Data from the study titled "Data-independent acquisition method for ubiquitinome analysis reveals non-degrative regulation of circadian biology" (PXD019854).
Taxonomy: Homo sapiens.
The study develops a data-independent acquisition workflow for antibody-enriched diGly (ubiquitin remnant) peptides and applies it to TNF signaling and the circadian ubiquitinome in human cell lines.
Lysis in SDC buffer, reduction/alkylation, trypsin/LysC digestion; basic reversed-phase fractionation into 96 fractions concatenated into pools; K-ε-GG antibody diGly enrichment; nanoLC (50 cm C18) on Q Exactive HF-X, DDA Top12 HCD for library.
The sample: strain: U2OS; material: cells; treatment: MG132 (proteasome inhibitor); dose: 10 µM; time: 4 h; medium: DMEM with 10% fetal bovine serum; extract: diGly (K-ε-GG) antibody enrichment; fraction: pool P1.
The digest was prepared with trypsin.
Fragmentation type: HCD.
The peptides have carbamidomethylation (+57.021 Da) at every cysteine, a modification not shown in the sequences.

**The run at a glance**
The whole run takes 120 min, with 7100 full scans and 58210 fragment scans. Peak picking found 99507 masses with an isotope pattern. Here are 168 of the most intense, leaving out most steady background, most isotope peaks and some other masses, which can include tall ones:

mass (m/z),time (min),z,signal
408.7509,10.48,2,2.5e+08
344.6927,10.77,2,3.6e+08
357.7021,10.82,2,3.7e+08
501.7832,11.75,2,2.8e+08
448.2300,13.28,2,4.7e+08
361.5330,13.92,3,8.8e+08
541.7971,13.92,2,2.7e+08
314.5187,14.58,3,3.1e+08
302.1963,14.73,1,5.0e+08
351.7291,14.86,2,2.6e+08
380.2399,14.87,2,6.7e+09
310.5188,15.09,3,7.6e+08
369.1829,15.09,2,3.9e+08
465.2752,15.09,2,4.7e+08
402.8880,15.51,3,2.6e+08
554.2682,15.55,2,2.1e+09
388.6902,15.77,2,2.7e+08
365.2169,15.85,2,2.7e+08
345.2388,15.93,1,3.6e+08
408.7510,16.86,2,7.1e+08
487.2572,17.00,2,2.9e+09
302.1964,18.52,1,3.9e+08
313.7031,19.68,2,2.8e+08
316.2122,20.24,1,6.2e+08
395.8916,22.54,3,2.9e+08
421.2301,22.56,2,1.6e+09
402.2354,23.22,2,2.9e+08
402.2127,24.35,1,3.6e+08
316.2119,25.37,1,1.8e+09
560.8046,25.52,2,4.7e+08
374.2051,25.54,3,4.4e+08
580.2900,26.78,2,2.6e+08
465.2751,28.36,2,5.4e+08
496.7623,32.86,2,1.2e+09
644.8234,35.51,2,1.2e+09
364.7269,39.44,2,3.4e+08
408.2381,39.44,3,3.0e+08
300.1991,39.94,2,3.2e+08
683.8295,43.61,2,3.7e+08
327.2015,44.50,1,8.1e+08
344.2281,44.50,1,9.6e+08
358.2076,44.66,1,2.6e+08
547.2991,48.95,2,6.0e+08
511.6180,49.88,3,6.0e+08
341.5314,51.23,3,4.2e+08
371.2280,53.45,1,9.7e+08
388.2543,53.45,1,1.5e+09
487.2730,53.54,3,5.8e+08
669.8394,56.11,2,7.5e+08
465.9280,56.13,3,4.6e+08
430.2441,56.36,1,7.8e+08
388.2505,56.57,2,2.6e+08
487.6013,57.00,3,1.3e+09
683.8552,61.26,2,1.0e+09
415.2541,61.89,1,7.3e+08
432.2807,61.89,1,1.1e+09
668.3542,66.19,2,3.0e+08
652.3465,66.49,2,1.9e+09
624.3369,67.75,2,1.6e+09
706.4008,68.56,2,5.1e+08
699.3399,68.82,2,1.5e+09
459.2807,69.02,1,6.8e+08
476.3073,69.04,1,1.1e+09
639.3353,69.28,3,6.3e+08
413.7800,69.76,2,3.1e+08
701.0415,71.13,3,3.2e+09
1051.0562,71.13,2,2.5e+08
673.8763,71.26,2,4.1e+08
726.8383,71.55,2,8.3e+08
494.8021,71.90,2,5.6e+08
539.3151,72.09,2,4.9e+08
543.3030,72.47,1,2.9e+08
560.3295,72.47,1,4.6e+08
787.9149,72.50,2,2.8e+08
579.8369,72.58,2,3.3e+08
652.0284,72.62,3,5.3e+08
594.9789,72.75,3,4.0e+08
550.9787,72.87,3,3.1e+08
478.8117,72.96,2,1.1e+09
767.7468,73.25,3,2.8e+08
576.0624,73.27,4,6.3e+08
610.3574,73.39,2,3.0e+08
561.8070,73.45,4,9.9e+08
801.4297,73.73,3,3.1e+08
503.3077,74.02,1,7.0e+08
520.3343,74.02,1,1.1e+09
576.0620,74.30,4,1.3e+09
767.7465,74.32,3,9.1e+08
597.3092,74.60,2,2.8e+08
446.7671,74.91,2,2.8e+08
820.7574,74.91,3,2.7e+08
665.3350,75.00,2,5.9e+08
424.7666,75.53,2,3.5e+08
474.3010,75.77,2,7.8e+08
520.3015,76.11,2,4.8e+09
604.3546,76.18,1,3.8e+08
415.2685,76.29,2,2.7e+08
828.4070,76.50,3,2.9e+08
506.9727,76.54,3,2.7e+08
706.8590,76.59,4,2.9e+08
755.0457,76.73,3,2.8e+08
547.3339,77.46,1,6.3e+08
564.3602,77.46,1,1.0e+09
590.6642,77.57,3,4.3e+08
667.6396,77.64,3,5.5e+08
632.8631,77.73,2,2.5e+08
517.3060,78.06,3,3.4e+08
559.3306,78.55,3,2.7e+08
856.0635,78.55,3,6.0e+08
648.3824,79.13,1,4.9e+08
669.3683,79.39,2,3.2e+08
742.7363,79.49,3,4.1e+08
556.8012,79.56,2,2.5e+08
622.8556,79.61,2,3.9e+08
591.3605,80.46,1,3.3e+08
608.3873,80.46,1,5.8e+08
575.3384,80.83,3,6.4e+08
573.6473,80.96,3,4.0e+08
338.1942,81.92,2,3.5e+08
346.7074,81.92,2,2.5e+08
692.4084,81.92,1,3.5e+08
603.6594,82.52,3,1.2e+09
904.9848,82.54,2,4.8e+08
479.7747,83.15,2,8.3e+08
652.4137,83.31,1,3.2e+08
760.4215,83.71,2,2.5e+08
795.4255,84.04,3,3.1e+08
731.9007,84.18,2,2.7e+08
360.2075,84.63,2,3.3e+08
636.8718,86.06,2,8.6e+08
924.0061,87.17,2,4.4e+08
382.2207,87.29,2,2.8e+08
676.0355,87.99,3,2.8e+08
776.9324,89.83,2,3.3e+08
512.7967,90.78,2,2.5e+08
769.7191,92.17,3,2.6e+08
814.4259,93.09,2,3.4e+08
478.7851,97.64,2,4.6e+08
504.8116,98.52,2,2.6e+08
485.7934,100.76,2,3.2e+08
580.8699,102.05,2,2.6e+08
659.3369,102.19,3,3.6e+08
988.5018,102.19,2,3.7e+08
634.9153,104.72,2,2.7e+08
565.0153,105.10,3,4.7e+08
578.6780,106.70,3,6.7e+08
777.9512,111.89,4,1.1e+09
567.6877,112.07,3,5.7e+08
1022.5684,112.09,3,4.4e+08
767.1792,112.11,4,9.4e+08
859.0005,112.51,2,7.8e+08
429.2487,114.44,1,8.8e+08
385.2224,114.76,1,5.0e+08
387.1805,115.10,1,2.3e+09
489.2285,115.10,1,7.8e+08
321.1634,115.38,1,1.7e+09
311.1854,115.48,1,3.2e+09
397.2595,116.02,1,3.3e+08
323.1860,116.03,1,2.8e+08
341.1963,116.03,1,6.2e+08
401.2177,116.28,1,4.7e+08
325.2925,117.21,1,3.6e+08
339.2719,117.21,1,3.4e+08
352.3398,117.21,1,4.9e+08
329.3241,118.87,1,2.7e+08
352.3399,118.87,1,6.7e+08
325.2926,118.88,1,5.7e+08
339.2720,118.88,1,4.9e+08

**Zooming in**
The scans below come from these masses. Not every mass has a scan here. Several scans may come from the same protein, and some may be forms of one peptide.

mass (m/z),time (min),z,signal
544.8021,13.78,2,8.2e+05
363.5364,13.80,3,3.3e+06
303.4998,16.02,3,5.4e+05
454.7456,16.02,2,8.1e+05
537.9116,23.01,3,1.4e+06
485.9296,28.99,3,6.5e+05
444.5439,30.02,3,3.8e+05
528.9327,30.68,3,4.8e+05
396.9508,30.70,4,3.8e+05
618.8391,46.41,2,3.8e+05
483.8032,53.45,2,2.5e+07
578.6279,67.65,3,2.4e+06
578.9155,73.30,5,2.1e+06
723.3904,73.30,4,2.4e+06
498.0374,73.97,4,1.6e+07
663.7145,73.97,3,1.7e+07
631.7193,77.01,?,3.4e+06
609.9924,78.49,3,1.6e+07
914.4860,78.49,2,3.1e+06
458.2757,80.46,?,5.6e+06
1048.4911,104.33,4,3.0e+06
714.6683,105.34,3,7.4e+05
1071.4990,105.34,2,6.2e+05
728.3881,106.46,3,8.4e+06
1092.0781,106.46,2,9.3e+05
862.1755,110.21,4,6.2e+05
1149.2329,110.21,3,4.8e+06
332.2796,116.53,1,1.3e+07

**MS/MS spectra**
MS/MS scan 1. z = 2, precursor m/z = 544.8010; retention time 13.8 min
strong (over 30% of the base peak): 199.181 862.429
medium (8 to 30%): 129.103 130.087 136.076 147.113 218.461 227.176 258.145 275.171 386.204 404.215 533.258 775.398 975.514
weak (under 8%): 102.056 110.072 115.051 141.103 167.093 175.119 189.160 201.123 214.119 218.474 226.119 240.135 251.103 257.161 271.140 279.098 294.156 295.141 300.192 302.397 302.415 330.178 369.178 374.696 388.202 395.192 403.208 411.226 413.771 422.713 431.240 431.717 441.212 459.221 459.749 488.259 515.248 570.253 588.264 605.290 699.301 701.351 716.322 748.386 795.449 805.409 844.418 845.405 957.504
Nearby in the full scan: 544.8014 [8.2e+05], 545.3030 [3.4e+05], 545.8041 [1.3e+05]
Assignments:
m/z 102.06: imm E
m/z 129.10: y1-H2O
m/z 130.09: y1-NH3
m/z 147.11: y1
m/z 199.18: a2
m/z 201.12: int(LS)
m/z 227.18: b2
m/z 257.16: y2-H2O
m/z 258.15: y2-NH3
m/z 275.17: y2
m/z 330.18: int(SK(gg))
m/z 386.20: y3-H2O
m/z 388.20: y5 2+
m/z 404.22: y3
m/z 422.71: y6-H2O 2+
m/z 431.72: y6 2+
m/z 441.21: int(SK(gg)E-H2O)
m/z 459.22: int(SK(gg)E)
m/z 488.26: y7 2+
m/z 515.25: y4-H2O
m/z 533.26: y4
m/z 588.26: int(SK(gg)EE)
m/z 775.40: y5
m/z 844.42: y6-H2O
m/z 845.41: y6-NH3
m/z 862.43: y6
m/z 957.50: y7-H2O
m/z 975.51: y7
Ranked matches:
#1 ILSK(gg)EEQK (99%)

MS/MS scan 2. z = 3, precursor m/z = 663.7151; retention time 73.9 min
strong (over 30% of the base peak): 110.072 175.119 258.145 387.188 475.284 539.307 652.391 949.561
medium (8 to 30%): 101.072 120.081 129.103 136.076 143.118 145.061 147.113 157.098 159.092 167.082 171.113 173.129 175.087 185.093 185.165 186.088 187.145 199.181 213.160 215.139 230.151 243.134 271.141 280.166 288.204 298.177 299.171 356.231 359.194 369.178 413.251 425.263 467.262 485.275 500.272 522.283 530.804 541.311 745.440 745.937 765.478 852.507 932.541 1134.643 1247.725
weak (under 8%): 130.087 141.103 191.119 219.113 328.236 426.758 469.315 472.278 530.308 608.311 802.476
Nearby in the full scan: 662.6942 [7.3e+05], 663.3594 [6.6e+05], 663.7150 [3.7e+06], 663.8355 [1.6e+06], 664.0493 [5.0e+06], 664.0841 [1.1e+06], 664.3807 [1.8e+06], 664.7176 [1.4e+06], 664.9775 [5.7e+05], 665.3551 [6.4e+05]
Assignments:
m/z 101.07: imm Q
m/z 110.07: imm H
m/z 143.12: int(GI-CO)
m/z 145.06: b2
m/z 157.10: int(PS-CO)
m/z 167.08: int(PS-H2O)
m/z 171.11: int(GI)
m/z 175.12: y1
m/z 185.09: int(PS)
m/z 186.09: int(GQ)
m/z 215.14: int(IE-CO)
m/z 230.15: a3
m/z 243.13: int(IE)
m/z 258.15: b3
m/z 280.17: int(PSI-H2O)
m/z 288.20: y2
m/z 298.18: int(PSI)
m/z 299.17: int(LGQ)
m/z 328.24: int(IK(gg)-CO)
m/z 356.23: int(IK(gg))
m/z 359.19: a4
m/z 369.18: b4-H2O
m/z 387.19: b4
m/z 413.25: int(K(gg)LG)
m/z 425.26: y3
m/z 426.76: y7 2+
m/z 467.26: int(EIK(gg)-H2O)
m/z 469.32: int(IK(gg)L)
m/z 472.28: a5
m/z 475.28: y8 2+
m/z 485.28: int(EIK(gg))
m/z 500.27: b5
m/z 522.28: y4-NH3
m/z 530.31: y9-H2O 2+
m/z 530.80: y9-NH3 2+
m/z 539.31: y4
m/z 541.31: int(K(gg)LGQ)
m/z 652.39: y5
m/z 745.44: y12 2+
m/z 745.94: y12 2+ isotope
m/z 765.48: y6
m/z 852.51: y7
m/z 932.54: y8-NH3
m/z 949.56: y8
m/z 1134.64: y10
m/z 1247.73: y11
Ranked matches:
#1 SGIEIK(gg)LGQPSIINHIR (99%)

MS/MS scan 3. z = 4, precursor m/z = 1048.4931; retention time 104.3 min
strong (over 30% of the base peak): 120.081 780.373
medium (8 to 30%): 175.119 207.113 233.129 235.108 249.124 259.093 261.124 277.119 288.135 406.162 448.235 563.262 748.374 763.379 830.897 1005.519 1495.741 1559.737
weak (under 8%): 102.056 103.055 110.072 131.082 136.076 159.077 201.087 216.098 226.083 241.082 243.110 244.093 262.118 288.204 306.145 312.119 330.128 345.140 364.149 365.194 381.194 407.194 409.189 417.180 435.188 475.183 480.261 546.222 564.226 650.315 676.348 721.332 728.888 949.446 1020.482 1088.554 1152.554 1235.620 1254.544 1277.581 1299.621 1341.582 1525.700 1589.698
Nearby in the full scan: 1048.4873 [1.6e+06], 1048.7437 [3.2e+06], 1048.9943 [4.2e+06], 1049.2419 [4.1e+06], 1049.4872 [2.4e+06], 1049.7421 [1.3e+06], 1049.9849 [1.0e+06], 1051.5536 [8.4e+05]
Assignments:
m/z 102.06: imm E
m/z 110.07: imm H
m/z 120.08: imm F
m/z 131.08: a2
m/z 136.08: imm Y
m/z 159.08: b2
m/z 175.12: y1
m/z 201.09: int(EA)
m/z 207.11: int(SF-CO)
m/z 216.10: int(TN)
m/z 226.08: int(NE-H2O)
m/z 233.13: int(PY-CO)
m/z 235.11: int(SF)
m/z 241.08: int(EE-H2O)
m/z 243.11: int(NQ)
m/z 244.09: int(NE)
m/z 249.12: int(FE-CO)
m/z 259.09: int(EE)
m/z 261.12: int(PY)
m/z 277.12: int(FE)
m/z 288.14: b3-H2O
m/z 288.20: y2
m/z 306.15: b3
m/z 312.12: int(EEA-H2O)
m/z 330.13: int(EEA)
m/z 345.14: int(TNE)
m/z 364.15: int(SFE)
m/z 365.19: int(INH)
m/z 406.16: int(FEE)
m/z 407.19: a4
m/z 417.18: b4-H2O
m/z 435.19: b4
m/z 448.24: y3
m/z 546.22: b5-H2O
m/z 563.26: y4
m/z 564.23: b5
m/z 650.32: y9 2+
m/z 676.35: y5
m/z 748.37: y11-CH4SO 2+
m/z 763.38: y6
m/z 780.37: y11 2+
m/z 830.90: y12 2+
m/z 1005.52: y7
m/z 1088.55: y8-CH4SO
m/z 1152.55: y8
m/z 1235.62: y9-CH4SO
m/z 1299.62: y9
m/z 1495.74: y11-CH4SO
m/z 1559.74: y11
Ranked matches:
#1 ASFEEASNQLINHIEQFLDTNETPYFM(ox)K(gg)SIDCIR (90%)

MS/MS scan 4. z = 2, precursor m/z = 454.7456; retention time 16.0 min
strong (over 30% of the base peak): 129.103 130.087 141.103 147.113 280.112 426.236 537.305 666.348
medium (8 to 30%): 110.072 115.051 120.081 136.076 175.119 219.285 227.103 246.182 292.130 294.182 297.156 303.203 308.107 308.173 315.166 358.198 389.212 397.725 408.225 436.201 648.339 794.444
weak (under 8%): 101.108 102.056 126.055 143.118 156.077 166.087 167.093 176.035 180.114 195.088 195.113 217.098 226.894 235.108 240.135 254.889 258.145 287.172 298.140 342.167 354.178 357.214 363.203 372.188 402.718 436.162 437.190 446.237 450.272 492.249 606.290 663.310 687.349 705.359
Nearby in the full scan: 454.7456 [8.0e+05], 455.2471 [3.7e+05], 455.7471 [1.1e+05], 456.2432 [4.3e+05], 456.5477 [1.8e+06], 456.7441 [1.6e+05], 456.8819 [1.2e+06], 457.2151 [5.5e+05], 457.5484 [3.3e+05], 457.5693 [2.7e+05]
Assignments:
m/z 101.11: imm K
m/z 102.06: imm E
m/z 120.08: imm F
m/z 129.10: y1-H2O
m/z 130.09: y1-NH3
m/z 147.11: y1
m/z 246.18: y2
m/z 292.13: int(SFG)
m/z 303.20: y3
m/z 354.18: b2-H2O
m/z 372.19: b2
m/z 446.24: prec-NH3 2+
m/z 450.27: y4
m/z 537.31: y5
m/z 606.29: b4
m/z 648.34: y6-H2O
m/z 663.31: b5
m/z 666.35: y6
Ranked matches:
#1 K(gg)ESFGVK (99%)

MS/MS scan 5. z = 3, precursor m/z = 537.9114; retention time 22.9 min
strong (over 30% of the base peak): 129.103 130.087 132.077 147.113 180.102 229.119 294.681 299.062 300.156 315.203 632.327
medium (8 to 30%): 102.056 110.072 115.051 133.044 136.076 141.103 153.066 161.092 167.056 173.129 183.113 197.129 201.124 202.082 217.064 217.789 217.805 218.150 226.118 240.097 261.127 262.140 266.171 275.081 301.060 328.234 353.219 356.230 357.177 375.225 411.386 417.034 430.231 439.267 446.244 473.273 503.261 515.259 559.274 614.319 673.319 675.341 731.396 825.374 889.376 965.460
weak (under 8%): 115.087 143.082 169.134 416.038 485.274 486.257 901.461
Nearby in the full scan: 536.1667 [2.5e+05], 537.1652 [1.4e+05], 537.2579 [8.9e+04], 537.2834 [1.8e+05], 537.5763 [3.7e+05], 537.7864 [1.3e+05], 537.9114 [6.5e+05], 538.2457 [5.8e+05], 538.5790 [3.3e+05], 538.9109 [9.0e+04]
Assignments:
m/z 102.06: imm E
m/z 129.10: y1-H2O
m/z 130.09: y1-NH3
m/z 133.04: imm C(cam)
m/z 147.11: y1
m/z 262.14: y2
m/z 275.08: b2
m/z 375.23: y3
m/z 485.27: y4-H2O
m/z 486.26: y4-NH3
m/z 614.32: y5-H2O
m/z 632.33: y5
m/z 731.40: y6
m/z 901.46: y8-CH4SO
m/z 965.46: y8
Ranked matches:
#1 NCEK(gg)SM(ox)VEQLDK isolated at M+1 (99%)

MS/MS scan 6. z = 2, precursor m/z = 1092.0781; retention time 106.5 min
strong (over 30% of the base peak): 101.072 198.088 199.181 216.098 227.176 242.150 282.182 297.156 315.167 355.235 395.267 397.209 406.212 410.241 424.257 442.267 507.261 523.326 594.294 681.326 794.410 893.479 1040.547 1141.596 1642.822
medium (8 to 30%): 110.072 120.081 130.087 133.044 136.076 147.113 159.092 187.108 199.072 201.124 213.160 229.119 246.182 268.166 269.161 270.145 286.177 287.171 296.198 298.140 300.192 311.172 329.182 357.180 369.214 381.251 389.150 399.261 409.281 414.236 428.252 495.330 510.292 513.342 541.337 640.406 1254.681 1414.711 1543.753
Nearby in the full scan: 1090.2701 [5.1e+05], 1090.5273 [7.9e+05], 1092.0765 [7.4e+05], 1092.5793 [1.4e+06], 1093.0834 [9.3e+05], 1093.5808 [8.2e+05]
Assignments:
m/z 101.07: imm Q
m/z 120.08: imm F
m/z 130.09: y1-NH3
m/z 133.04: imm C(cam)
m/z 147.11: y1
m/z 187.11: int(SV)
m/z 198.09: int(QS-H2O)
m/z 199.18: a2
m/z 201.12: int(LS)
m/z 213.16: int(VL)
m/z 216.10: int(QS)
m/z 227.18: b2
m/z 229.12: int(VE)
m/z 242.15: int(IQ)
m/z 246.18: y2
m/z 268.17: int(SVV-H2O)
m/z 282.18: int(VLS-H2O)
m/z 286.18: int(SVV)
m/z 297.16: int(QSV-H2O)
m/z 300.19: int(VLS)
m/z 311.17: int(IQS-H2O)
m/z 315.17: int(QSV)
m/z 329.18: int(IQS)
m/z 355.24: b3
m/z 389.15: int(VEC)
m/z 406.21: y3
m/z 414.24: int(QSVV)
m/z 424.26: b4-H2O
m/z 428.25: int(IQSV)
m/z 442.27: b4
m/z 507.26: y4
m/z 513.34: a5
m/z 523.33: b5-H2O
m/z 541.34: b5
m/z 594.29: y5
m/z 640.41: b6
m/z 681.33: y6
m/z 794.41: y7
m/z 893.48: y8
m/z 1040.55: y9
m/z 1141.60: y10
m/z 1254.68: y11
m/z 1414.71: y12
m/z 1543.75: y13
m/z 1642.82: y14
Ranked matches:
#1 LIQSVVECLTFVLSSTCVK (99%)

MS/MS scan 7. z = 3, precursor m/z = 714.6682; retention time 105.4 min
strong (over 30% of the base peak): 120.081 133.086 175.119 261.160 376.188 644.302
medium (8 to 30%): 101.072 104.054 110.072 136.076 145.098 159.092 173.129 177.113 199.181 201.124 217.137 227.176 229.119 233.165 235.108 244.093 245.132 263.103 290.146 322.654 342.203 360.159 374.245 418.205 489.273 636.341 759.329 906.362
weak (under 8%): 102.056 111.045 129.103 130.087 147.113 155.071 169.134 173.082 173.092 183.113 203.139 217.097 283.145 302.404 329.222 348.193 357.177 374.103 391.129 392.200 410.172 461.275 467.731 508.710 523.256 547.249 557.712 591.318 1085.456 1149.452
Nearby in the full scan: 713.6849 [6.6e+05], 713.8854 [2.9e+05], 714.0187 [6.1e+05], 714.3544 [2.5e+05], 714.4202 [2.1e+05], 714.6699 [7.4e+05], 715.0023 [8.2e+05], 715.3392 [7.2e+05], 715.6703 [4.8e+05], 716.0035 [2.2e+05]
Assignments:
m/z 101.07: imm Q
m/z 102.06: imm E
m/z 104.05: imm M
m/z 120.08: imm F
m/z 175.12: y1
m/z 199.18: int(LL-CO)
m/z 201.12: int(DL-CO)
m/z 217.14: int(IM-CO)
m/z 227.18: int(LL)
m/z 229.12: int(DL)
m/z 233.17: int(LF-CO)
m/z 235.11: a2
m/z 244.09: int(DQ)
m/z 245.13: int(IM)
m/z 261.16: int(LF)
m/z 263.10: b2
m/z 290.15: y2
m/z 322.65: y5 2+
m/z 342.20: int(DLL)
m/z 348.19: a3
m/z 357.18: int(LDQ)
m/z 360.16: int(MLD)
m/z 374.25: int(LLF)
m/z 376.19: b3
m/z 391.13: int(DQM(ox))
m/z 392.20: int(FIM)
m/z 418.21: y3
m/z 461.28: a4
m/z 489.27: b4
m/z 508.71: y8-H2O 2+
m/z 547.25: y4
m/z 636.34: b5
m/z 644.30: y5
m/z 759.33: y6
m/z 906.36: y7
m/z 1085.46: y9-CH4SO
m/z 1149.45: y9
Ranked matches:
#1 FDLLFIMLDQM(ox)DPEQDR (99%)

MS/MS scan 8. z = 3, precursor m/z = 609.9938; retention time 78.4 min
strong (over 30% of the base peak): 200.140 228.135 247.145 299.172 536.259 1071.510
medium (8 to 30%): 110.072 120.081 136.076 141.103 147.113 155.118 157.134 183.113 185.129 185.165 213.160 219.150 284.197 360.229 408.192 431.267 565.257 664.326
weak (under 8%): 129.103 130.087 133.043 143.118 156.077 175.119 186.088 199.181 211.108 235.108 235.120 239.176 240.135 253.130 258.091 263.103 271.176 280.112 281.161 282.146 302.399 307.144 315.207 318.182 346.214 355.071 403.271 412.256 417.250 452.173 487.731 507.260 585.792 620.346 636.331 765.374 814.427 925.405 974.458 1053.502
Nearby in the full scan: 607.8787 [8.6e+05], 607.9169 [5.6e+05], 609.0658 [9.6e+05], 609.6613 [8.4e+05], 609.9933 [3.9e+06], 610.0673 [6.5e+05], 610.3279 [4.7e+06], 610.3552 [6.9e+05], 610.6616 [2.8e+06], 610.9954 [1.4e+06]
Assignments:
m/z 110.07: imm H
m/z 120.08: imm F
m/z 129.10: y1-H2O
m/z 130.09: y1-NH3
m/z 133.04: imm C(cam)
m/z 147.11: y1
m/z 157.13: int(IA-CO)
m/z 185.13: int(IA)
m/z 185.17: int(IV-CO)
m/z 200.14: a2
m/z 211.11: b2-NH3
m/z 213.16: int(IV)
m/z 219.15: int(VF-CO)
m/z 228.14: b2
m/z 247.15: int(VF)
m/z 258.09: int(PC)
m/z 271.18: a3
m/z 281.16: b3-H2O
m/z 282.15: b3-NH3
m/z 284.20: int(AIV)
m/z 299.17: b3
m/z 307.14: y2
m/z 346.21: int(VFV)
m/z 360.23: int(IVF)
m/z 408.19: y3
m/z 412.26: b4
m/z 431.27: int(AIVF)
m/z 452.17: int(PCGH)
m/z 487.73: y8 2+
m/z 507.26: y4
m/z 536.26: y9 2+
m/z 565.26: int(PCGHL)
m/z 585.79: y10 2+
m/z 620.35: y5
m/z 664.33: int(PCGHLV)
m/z 814.43: y7
m/z 974.46: y8
m/z 1053.50: y9-H2O
m/z 1071.51: y9
Ranked matches:
#1 NIAIVFVPCGHLVTCK (99%)

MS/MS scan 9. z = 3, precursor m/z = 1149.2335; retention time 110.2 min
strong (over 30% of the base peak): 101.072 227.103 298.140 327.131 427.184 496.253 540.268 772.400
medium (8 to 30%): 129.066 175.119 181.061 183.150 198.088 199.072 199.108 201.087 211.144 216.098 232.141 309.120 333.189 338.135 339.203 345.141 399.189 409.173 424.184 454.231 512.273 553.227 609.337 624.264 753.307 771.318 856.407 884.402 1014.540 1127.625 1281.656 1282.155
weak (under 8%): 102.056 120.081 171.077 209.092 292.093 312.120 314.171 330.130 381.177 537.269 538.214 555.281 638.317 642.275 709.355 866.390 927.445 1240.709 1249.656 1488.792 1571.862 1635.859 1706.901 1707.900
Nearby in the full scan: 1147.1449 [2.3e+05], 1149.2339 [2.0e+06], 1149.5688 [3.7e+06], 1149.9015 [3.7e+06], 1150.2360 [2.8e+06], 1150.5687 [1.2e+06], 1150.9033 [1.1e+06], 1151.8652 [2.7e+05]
Assignments:
m/z 101.07: imm Q
m/z 102.06: a1
m/z 120.08: imm F
m/z 175.12: y1
m/z 199.07: b2-H2O
m/z 232.14: y2
m/z 298.14: int(PEA)
m/z 312.12: int(EAE-H2O)
m/z 314.17: int(AEI)
m/z 327.13: b3-H2O
m/z 330.13: int(EAE)
m/z 333.19: y3
m/z 339.20: int(PLQ)
m/z 345.14: b3
m/z 424.18: b4-H2O
m/z 427.18: int(PEAE)
m/z 454.23: int(PLQD)
m/z 496.25: y4
m/z 540.27: int(PEAEI)
m/z 553.23: b5-H2O
m/z 555.28: int(PLQDT)
m/z 609.34: y5
m/z 624.26: b6-H2O
m/z 642.28: b6
m/z 753.31: b7-H2O
m/z 771.32: b7
m/z 772.40: y6
m/z 856.41: a8
m/z 866.39: b8-H2O
m/z 884.40: b8
m/z 1014.54: y7
m/z 1127.63: y8
m/z 1240.71: y9
m/z 1249.66: y21-CH4SO 2+
m/z 1281.66: y21 2+
m/z 1282.16: y21 2+ isotope
m/z 1488.79: y11
m/z 1571.86: y12-CH4SO
m/z 1635.86: y12
m/z 1706.90: y13
m/z 1707.90: y13 isotope
Ranked matches:
#1 ESQPEAEIPLQDTTAEAFTM(ox)LLK(gg)YIYTGR (99%)

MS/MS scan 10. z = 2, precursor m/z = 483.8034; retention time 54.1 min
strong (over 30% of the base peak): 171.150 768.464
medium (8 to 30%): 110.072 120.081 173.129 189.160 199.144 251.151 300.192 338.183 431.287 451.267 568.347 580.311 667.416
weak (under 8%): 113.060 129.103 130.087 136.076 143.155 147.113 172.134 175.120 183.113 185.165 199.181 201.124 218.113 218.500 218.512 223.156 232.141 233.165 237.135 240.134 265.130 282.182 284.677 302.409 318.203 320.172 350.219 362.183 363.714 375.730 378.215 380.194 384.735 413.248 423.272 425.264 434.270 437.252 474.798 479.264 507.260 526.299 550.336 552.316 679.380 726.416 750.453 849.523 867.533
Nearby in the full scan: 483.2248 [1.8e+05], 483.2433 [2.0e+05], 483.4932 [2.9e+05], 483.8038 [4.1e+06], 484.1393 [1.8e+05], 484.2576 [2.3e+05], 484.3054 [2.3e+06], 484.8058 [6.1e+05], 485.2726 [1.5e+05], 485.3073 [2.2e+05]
Assignments: no assignments
Ranked matches: none found

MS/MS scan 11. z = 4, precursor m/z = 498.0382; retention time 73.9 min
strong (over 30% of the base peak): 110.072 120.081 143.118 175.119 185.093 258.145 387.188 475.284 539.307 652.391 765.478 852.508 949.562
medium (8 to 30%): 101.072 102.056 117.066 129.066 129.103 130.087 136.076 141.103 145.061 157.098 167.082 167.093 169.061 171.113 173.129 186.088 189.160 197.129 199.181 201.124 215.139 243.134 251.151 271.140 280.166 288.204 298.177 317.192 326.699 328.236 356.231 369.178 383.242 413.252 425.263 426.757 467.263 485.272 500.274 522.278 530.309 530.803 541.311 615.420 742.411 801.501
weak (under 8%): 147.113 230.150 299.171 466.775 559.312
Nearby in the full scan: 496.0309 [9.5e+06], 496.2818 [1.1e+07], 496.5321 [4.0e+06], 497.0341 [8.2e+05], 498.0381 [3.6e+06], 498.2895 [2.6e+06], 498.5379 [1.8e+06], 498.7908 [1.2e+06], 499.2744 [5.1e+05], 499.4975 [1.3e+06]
Same neutral mass as scan 2, in a different charge state and at about the same time. The peaks in common include that scan's y3, y4, y5, y6, y7, y7 2+, y8 and y8 2+.
Assignments:
m/z 101.07: imm Q
m/z 102.06: imm E
m/z 110.07: imm H
m/z 117.07: a2
m/z 143.12: int(GI-CO)
m/z 145.06: b2
m/z 157.10: int(PS-CO)
m/z 167.08: int(PS-H2O)
m/z 171.11: int(GI)
m/z 173.13: int(SI-CO)
m/z 175.12: y1
m/z 185.09: int(PS)
m/z 186.09: int(GQ)
m/z 201.12: int(SI)
m/z 215.14: int(IE-CO)
m/z 230.15: a3
m/z 243.13: int(IE)
m/z 251.15: int(HI)
m/z 258.15: b3
m/z 280.17: int(PSI-H2O)
m/z 288.20: y2
m/z 298.18: int(PSI)
m/z 299.17: int(LGQ)
m/z 317.19: y8 3+
m/z 326.70: y5 2+
m/z 328.24: int(IK(gg)-CO)
m/z 356.23: int(IK(gg))
m/z 369.18: b4-H2O
m/z 383.24: y6 2+
m/z 387.19: b4
m/z 413.25: int(K(gg)LG)
m/z 425.26: y3
m/z 426.76: y7 2+
m/z 466.78: y8-NH3 2+
m/z 467.26: int(EIK(gg)-H2O)
m/z 475.28: y8 2+
m/z 485.27: int(EIK(gg))
m/z 500.27: b5
m/z 522.28: y4-NH3
m/z 530.31: y9-H2O 2+
m/z 530.80: y9-NH3 2+
m/z 539.31: y4
m/z 541.31: int(K(gg)LGQ)
m/z 559.31: y10-NH3 2+
m/z 652.39: y5
m/z 742.41: b6
m/z 765.48: y6
m/z 852.51: y7
m/z 949.56: y8
Ranked matches:
#1 SGIEIK(gg)LGQPSIINHIR (99%)

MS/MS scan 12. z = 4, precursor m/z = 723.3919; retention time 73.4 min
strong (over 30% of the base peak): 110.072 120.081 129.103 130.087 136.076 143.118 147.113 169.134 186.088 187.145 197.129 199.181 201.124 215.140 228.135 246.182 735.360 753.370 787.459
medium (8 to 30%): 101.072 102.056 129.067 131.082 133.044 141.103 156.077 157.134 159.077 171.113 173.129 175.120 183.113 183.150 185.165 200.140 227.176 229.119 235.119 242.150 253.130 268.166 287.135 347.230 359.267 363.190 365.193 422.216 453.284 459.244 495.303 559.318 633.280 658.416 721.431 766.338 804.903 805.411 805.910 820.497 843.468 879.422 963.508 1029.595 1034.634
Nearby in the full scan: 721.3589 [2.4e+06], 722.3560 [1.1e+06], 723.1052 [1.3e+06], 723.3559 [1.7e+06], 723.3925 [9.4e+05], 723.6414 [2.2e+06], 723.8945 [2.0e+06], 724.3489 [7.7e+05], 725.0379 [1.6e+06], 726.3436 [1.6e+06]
Assignments:
m/z 101.07: imm Q
m/z 102.06: imm E
m/z 110.07: imm H
m/z 120.08: imm F
m/z 129.10: y1-H2O
m/z 130.09: y1-NH3
m/z 143.12: a2
m/z 147.11: y1
m/z 171.11: b2
m/z 200.14: a3
m/z 228.14: b3
m/z 246.18: y2
m/z 359.27: y3
m/z 365.19: b4
m/z 422.22: b5
m/z 453.28: int(PLK(gg))
m/z 658.42: y6
m/z 735.36: b8-H2O
m/z 753.37: b8
m/z 787.46: y7
m/z 843.47: y14 2+
m/z 963.51: b10
m/z 1029.60: y8
Ranked matches:
#1 LGGHGPSFPLK(gg)GITEQQK(gg)EGLEIVK (90%)

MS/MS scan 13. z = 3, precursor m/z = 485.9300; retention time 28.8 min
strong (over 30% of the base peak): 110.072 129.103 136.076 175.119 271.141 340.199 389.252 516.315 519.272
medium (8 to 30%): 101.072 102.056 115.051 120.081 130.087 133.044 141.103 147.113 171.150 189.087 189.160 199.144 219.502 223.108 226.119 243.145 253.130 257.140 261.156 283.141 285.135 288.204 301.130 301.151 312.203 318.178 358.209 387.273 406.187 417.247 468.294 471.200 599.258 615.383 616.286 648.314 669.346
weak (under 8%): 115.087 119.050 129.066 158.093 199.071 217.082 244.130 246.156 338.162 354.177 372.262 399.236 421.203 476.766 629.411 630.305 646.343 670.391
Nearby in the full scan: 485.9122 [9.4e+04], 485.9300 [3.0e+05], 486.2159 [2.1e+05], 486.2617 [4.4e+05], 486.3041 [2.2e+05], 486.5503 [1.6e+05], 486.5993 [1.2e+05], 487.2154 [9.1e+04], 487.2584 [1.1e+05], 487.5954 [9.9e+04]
Assignments:
m/z 101.07: imm Q
m/z 110.07: imm H
m/z 120.08: imm F
m/z 129.10: y1-H2O
m/z 130.09: y1-NH3
m/z 147.11: y1
m/z 243.15: y2-H2O
m/z 244.13: y2-NH3
m/z 257.14: a2
m/z 261.16: y2
m/z 271.14: int(VGN)
m/z 285.14: b2
m/z 301.15: y3-NH3
m/z 318.18: y3
m/z 338.16: b3-H2O
m/z 399.24: y4-H2O
m/z 417.25: y4
m/z 421.20: b6 2+
m/z 471.20: b4
m/z 516.32: y5
m/z 599.26: b5
m/z 615.38: y6
Ranked matches:
#1 HFADQK(gg)VVVGNK (99%)

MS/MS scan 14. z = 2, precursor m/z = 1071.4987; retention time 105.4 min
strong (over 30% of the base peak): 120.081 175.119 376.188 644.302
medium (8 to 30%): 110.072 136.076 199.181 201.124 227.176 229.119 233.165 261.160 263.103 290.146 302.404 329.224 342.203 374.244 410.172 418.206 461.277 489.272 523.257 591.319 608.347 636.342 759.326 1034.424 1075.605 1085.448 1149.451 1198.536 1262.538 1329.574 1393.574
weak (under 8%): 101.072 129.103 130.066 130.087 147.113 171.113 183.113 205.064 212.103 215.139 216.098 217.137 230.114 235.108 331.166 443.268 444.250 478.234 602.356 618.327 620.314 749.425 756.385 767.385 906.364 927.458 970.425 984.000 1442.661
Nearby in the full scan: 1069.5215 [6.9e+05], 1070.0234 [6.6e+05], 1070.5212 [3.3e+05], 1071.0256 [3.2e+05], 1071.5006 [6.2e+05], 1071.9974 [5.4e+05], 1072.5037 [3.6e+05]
Same neutral mass as scan 7, at another charge and at about the same time. The peaks in common include scan 7's b5, y1, y2, y3, y5, y6, y7 and y9.
Assignments:
m/z 101.07: imm Q
m/z 120.08: imm F
m/z 175.12: y1
m/z 199.18: int(LL-CO)
m/z 201.12: int(DL-CO)
m/z 227.18: int(LL)
m/z 229.12: int(DL)
m/z 233.17: int(LF-CO)
m/z 235.11: a2
m/z 261.16: int(LF)
m/z 263.10: b2
m/z 290.15: y2
m/z 342.20: int(DLL)
m/z 374.24: int(LLF)
m/z 376.19: b3
m/z 418.21: y3
m/z 461.28: a4
m/z 489.27: b4
m/z 608.35: a5
m/z 618.33: b5-H2O
m/z 636.34: b5
m/z 644.30: y5
m/z 749.43: b6
m/z 759.33: y6
m/z 906.36: y7
m/z 970.43: y8-CH4SO
m/z 1034.42: y8
m/z 1085.45: y9-CH4SO
m/z 1149.45: y9
m/z 1198.54: y10-CH4SO
m/z 1262.54: y10
m/z 1329.57: y11-CH4SO
m/z 1393.57: y11
m/z 1442.66: y12-CH4SO
Ranked matches:
#1 FDLLFIMLDQM(ox)DPEQDR (99%)

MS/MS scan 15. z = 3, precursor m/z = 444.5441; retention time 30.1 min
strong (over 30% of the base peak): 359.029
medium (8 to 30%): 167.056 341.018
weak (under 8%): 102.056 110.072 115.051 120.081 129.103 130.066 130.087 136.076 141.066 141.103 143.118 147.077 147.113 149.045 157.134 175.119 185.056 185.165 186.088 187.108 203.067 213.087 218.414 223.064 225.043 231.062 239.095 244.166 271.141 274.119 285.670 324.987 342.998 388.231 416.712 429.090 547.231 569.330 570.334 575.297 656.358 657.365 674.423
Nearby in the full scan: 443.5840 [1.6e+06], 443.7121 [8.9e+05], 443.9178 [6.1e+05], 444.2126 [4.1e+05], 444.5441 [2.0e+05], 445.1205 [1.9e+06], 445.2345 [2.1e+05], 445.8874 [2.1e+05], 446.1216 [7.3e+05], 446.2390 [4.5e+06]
Assignments:
m/z 102.06: imm E
m/z 175.12: y1
m/z 274.12: y4 2+
m/z 547.23: y4
m/z 656.36: b4
Ranked matches:
#1 LK(gg)NWEPCDR (90%)

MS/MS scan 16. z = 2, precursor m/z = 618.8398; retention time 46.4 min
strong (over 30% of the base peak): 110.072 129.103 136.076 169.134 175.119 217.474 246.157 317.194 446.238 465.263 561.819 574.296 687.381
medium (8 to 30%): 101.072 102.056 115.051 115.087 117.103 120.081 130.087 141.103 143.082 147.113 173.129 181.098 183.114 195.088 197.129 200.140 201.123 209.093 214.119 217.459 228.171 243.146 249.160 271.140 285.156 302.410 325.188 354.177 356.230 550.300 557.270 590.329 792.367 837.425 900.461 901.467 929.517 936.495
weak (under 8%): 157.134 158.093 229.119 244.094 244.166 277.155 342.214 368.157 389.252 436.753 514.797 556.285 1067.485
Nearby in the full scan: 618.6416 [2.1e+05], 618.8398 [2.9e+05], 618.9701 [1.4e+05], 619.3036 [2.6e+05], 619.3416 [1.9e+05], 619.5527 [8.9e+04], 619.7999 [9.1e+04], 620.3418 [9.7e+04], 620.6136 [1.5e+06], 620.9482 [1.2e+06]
Assignments:
m/z 101.07: imm Q
m/z 102.06: imm E
m/z 158.09: y1-NH3
m/z 175.12: y1
m/z 181.10: a2
m/z 209.09: b2
m/z 246.16: y2
m/z 317.19: y3
m/z 446.24: y4
m/z 465.26: y7 2+
m/z 514.80: y8 2+
m/z 550.30: b4
m/z 556.29: y5-H2O
m/z 557.27: y5-NH3
m/z 574.30: y5
m/z 687.38: y6
m/z 929.52: y7
Ranked matches:
#1 (pyro)-QPVK(gg)LQEAAR (99%)

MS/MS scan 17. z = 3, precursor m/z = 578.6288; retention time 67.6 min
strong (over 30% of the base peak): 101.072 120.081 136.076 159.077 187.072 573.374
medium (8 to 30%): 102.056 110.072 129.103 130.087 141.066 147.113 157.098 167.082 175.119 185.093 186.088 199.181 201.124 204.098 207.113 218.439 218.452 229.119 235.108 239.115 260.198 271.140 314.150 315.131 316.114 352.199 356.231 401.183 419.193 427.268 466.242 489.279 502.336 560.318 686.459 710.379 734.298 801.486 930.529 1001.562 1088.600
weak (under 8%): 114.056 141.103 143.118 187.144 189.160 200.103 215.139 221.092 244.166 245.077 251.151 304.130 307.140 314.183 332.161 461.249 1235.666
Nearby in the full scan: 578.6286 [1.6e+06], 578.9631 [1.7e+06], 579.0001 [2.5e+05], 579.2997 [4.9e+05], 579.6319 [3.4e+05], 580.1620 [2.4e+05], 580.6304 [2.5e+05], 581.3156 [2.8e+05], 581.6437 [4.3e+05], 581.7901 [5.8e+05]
Assignments:
m/z 101.07: imm Q
m/z 102.06: imm E
m/z 120.08: imm F
m/z 129.10: y1-H2O
m/z 130.09: y1-NH3
m/z 147.11: y1
m/z 157.10: int(PS-CO)
m/z 159.08: a2
m/z 167.08: int(PS-H2O)
m/z 185.09: int(PS)
m/z 187.07: b2
m/z 200.10: int(AQ)
m/z 201.12: int(DI-CO)
m/z 207.11: int(SF-CO)
m/z 229.12: int(DI)
m/z 235.11: int(SF)
m/z 245.08: int(ED)
m/z 260.20: y2
m/z 314.15: int(PSF-H2O)
m/z 314.18: int(AK(gg))
m/z 315.13: b3
m/z 316.11: int(AED)
m/z 332.16: int(PSF)
m/z 356.23: int(K(gg)I)
m/z 419.19: int(PSFS)
m/z 427.27: int(IAK(gg))
m/z 502.34: y3
m/z 573.37: y4
m/z 686.46: y5
m/z 710.38: y12 2+
m/z 801.49: y6
m/z 930.53: y7
m/z 1001.56: y8
m/z 1088.60: y9
m/z 1235.67: y10
Ranked matches:
#1 DAQPSFSAEDIAK(gg)IK (99%)

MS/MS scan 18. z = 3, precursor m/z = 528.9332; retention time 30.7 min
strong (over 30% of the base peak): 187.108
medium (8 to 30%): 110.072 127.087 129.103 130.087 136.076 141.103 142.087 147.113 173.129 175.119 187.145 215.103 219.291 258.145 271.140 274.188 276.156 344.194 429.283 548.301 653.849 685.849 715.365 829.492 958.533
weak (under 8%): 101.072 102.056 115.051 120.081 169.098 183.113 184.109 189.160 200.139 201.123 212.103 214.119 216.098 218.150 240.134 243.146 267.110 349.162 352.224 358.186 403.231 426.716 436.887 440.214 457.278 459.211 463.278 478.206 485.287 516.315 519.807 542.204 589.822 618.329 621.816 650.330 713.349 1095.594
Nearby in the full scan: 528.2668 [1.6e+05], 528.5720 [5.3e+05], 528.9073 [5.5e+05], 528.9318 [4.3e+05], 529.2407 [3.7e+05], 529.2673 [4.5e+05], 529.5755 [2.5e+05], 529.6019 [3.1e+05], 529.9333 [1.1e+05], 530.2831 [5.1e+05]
Assignments:
m/z 102.06: imm E
m/z 110.07: imm H
m/z 175.12: y1
m/z 187.11: a2
m/z 215.10: b2
m/z 258.15: a3
m/z 267.11: int(HE)
m/z 274.19: y2
m/z 403.23: y3
m/z 516.32: y4
m/z 548.30: y8 2+
m/z 589.82: y9-CH4SO 2+
m/z 618.33: y10-CH4SO 2+
m/z 621.82: y9 2+
m/z 650.33: y10 2+
m/z 653.85: y11-CH4SO 2+
m/z 685.85: y11 2+
m/z 829.49: y6
m/z 958.53: y7
m/z 1095.59: y8
Ranked matches:
#1 DVAGM(ox)HEAK(gg)LEVR (99%)

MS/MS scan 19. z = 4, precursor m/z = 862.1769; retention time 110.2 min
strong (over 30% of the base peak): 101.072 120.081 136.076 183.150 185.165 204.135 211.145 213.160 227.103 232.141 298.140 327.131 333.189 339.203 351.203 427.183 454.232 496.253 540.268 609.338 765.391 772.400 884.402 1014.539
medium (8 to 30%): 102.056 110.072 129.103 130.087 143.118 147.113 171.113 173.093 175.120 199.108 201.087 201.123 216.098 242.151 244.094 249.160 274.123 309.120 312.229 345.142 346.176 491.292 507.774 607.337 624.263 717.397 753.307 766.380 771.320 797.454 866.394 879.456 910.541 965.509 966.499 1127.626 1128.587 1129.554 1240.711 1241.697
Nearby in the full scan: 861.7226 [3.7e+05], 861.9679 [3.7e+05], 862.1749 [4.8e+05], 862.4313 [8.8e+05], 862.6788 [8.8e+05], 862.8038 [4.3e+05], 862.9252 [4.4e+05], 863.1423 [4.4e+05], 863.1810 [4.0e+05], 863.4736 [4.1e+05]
The same neutral mass as scan 9, at another charge and at about the same time. Shared peaks include scan 9's y2, y3, y4, y5, y6, y7, y8 and y9.
Assignments:
m/z 101.07: imm Q
m/z 102.06: a1
m/z 120.08: imm F
m/z 136.08: imm Y
m/z 175.12: y1
m/z 232.14: y2
m/z 298.14: int(PEA)
m/z 327.13: b3-H2O
m/z 333.19: y3
m/z 339.20: int(PLQ)
m/z 345.14: b3
m/z 427.18: int(PEAE)
m/z 454.23: int(PLQD)
m/z 496.25: y4
m/z 507.77: y7 2+
m/z 540.27: int(PEAEI)
m/z 609.34: y5
m/z 624.26: b6-H2O
m/z 753.31: b7-H2O
m/z 771.32: b7
m/z 772.40: y6
m/z 866.39: b8-H2O
m/z 884.40: b8
m/z 1014.54: y7
m/z 1127.63: y8
m/z 1240.71: y9
Ranked matches:
#1 ESQPEAEIPLQDTTAEAFTM(ox)LLK(gg)YIYTGR (90%)
Looks chimeric with: VLVTGAAGQIAYSLLYSIGNGSVFGK [z=3] - y1 147.11, y2 204.14, b2 213.16, b3 312.23, y3 351.20, y8 765.39, b9 797.45, b10 910.54, y10 965.51

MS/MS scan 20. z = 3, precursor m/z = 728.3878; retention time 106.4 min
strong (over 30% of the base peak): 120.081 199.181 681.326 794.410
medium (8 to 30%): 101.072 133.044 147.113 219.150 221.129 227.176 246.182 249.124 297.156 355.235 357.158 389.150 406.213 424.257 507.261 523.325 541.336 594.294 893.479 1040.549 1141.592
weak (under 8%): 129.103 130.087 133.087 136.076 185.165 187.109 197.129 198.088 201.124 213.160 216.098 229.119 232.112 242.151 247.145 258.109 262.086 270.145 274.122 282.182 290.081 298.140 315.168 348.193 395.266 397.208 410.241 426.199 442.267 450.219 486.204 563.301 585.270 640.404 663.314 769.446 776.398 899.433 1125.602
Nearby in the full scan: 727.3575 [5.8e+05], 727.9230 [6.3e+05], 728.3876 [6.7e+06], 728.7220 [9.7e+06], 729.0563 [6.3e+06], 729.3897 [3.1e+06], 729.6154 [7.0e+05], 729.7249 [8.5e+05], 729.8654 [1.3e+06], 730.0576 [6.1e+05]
The same neutral mass as scan 6, in a different charge state and at about the same time. The peaks in common include that scan's y3, y4, y5, y6, y7, y8, y9 and y10.
Assignments:
m/z 101.07: imm Q
m/z 120.08: imm F
m/z 129.10: y1-H2O
m/z 130.09: y1-NH3
m/z 133.04: imm C(cam)
m/z 147.11: y1
m/z 185.17: int(VL-CO)
m/z 187.11: int(SV)
m/z 198.09: int(QS-H2O)
m/z 199.18: a2
m/z 201.12: int(LS)
m/z 213.16: int(VL)
m/z 216.10: int(QS)
m/z 219.15: int(FV-CO)
m/z 221.13: int(TF-CO)
m/z 227.18: b2
m/z 229.12: int(VE)
m/z 242.15: int(IQ)
m/z 246.18: y2
m/z 247.15: int(FV)
m/z 249.12: int(TF)
m/z 262.09: int(TC)
m/z 274.12: int(CL)
m/z 290.08: int(EC)
m/z 297.16: int(QSV-H2O)
m/z 315.17: int(QSV)
m/z 348.19: int(TFV)
m/z 355.24: b3
m/z 389.15: int(VEC)
m/z 406.21: y3
m/z 424.26: b4-H2O
m/z 442.27: b4
m/z 507.26: y4
m/z 523.33: b5-H2O
m/z 541.34: b5
m/z 594.29: y5
m/z 640.40: b6
m/z 663.31: y6-H2O
m/z 681.33: y6
m/z 769.45: b7
m/z 776.40: y7-H2O
m/z 794.41: y7
m/z 893.48: y8
m/z 1040.55: y9
m/z 1125.60: b10-H2O
m/z 1141.59: y10
Ranked matches:
#1 LIQSVVECLTFVLSSTCVK (99%)

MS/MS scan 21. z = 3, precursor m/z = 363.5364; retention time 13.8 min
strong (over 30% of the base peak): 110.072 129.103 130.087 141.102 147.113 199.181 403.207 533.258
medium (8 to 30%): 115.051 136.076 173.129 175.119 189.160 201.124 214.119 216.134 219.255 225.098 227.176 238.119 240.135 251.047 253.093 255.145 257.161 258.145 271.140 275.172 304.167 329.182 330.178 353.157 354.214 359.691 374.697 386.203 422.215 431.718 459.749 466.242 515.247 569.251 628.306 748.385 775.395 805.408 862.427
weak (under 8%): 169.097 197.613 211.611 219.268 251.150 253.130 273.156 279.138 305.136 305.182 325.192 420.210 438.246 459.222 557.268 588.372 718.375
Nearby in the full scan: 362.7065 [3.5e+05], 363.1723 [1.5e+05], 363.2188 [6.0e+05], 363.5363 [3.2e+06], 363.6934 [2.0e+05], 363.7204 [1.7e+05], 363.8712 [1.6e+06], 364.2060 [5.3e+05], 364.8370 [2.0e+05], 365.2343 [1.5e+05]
The same neutral mass as scan 1, in a different charge state and at about the same time. Shared peaks include scan 1's b2, y1, y2, y4, y5, y6 and y6 2+.
Assignments:
m/z 129.10: y1-H2O
m/z 130.09: y1-NH3
m/z 147.11: y1
m/z 199.18: a2
m/z 227.18: b2
m/z 257.16: y2-H2O
m/z 258.15: y2-NH3
m/z 275.17: y2
m/z 386.20: y3-H2O
m/z 431.72: y6 2+
m/z 459.22: int(SK(gg)E)
m/z 515.25: y4-H2O
m/z 533.26: y4
m/z 775.40: y5
m/z 862.43: y6
Ranked matches:
#1 ILSK(gg)EEQK (99%)

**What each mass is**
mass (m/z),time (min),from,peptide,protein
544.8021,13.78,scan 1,ILSK(gg)EEQK,SPG7
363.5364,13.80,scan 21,ILSK(gg)EEQK,SPG7
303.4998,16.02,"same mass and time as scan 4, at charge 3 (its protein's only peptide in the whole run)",K(gg)ESFGVK,ARHGAP17 (rests on one peptide)
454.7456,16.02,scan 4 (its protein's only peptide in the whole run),K(gg)ESFGVK,ARHGAP17 (rests on one peptide)
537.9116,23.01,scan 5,NCEK(gg)SM(ox)VEQLDK isolated at M+1,BCCIP
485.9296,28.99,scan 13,HFADQK(gg)VVVGNK,TTI1
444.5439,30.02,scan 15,LK(gg)NWEPCDR,XIAP
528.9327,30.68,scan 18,DVAGM(ox)HEAK(gg)LEVR,SPG7
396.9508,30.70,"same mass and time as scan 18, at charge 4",DVAGM(ox)HEAK(gg)LEVR,SPG7
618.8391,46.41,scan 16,(pyro)-QPVK(gg)LQEAAR,TTI1
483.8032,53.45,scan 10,unlabelled,-
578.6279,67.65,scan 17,DAQPSFSAEDIAK(gg)IK,MCM3
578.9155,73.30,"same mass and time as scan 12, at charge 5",LGGHGPSFPLK(gg)GITEQQK(gg)EGLEIVK,XRCC5
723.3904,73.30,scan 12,LGGHGPSFPLK(gg)GITEQQK(gg)EGLEIVK,XRCC5
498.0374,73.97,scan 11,SGIEIK(gg)LGQPSIINHIR,BTBD9
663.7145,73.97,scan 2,SGIEIK(gg)LGQPSIINHIR,BTBD9
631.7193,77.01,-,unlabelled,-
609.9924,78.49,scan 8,NIAIVFVPCGHLVTCK,XIAP
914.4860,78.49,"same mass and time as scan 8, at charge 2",NIAIVFVPCGHLVTCK,XIAP
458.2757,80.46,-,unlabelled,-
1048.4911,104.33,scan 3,ASFEEASNQLINHIEQFLDTNETPYFM(ox)K(gg)SIDCIR,XRCC5
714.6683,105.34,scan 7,FDLLFIMLDQM(ox)DPEQDR,MCM3
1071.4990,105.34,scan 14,FDLLFIMLDQM(ox)DPEQDR,MCM3
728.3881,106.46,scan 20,LIQSVVECLTFVLSSTCVK,TTI1
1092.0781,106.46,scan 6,LIQSVVECLTFVLSSTCVK,TTI1
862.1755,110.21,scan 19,ESQPEAEIPLQDTTAEAFTM(ox)LLK(gg)YIYTGR,BTBD9
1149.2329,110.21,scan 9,ESQPEAEIPLQDTTAEAFTM(ox)LLK(gg)YIYTGR,BTBD9
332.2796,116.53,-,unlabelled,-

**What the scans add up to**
- Scans 1, 18 and 21: 2 peptides of Mitochondrial inner membrane m-AAA protease component paraplegin (SPG7, Q9UQ90). These scans cover residues 310-322 and 562-569 of its 795 residues.
- Scans 2, 9, 11 and 19: 2 peptides of BTB/POZ domain-containing protein 9 (BTBD9, Q96Q07). These scans cover residues 71-99 and 320-336 of its 612 residues.
- Scans 3 and 12: 2 peptides of X-ray repair cross-complementing protein 5 (XRCC5, P13010). These scans cover residues 185-209 and 607-640 of its 732 residues.
- Scans 6, 13, 16 and 20: 3 peptides of TELO2-interacting protein 1 homolog (TTI1, O43156). These scans cover residues 70-88, 357-368 and 1019-1028 of its 1089 residues.
- Scans 7, 14 and 17: 2 peptides of DNA replication licensing factor MCM3 (MCM3, P25205). These scans cover residues 271-285 and 479-495 of its 808 residues.
- Scans 8 and 15: 2 peptides of E3 ubiquitin-protein ligase XIAP (XIAP, P98170). These scans cover residues 207-215 and 457-472 of its 497 residues.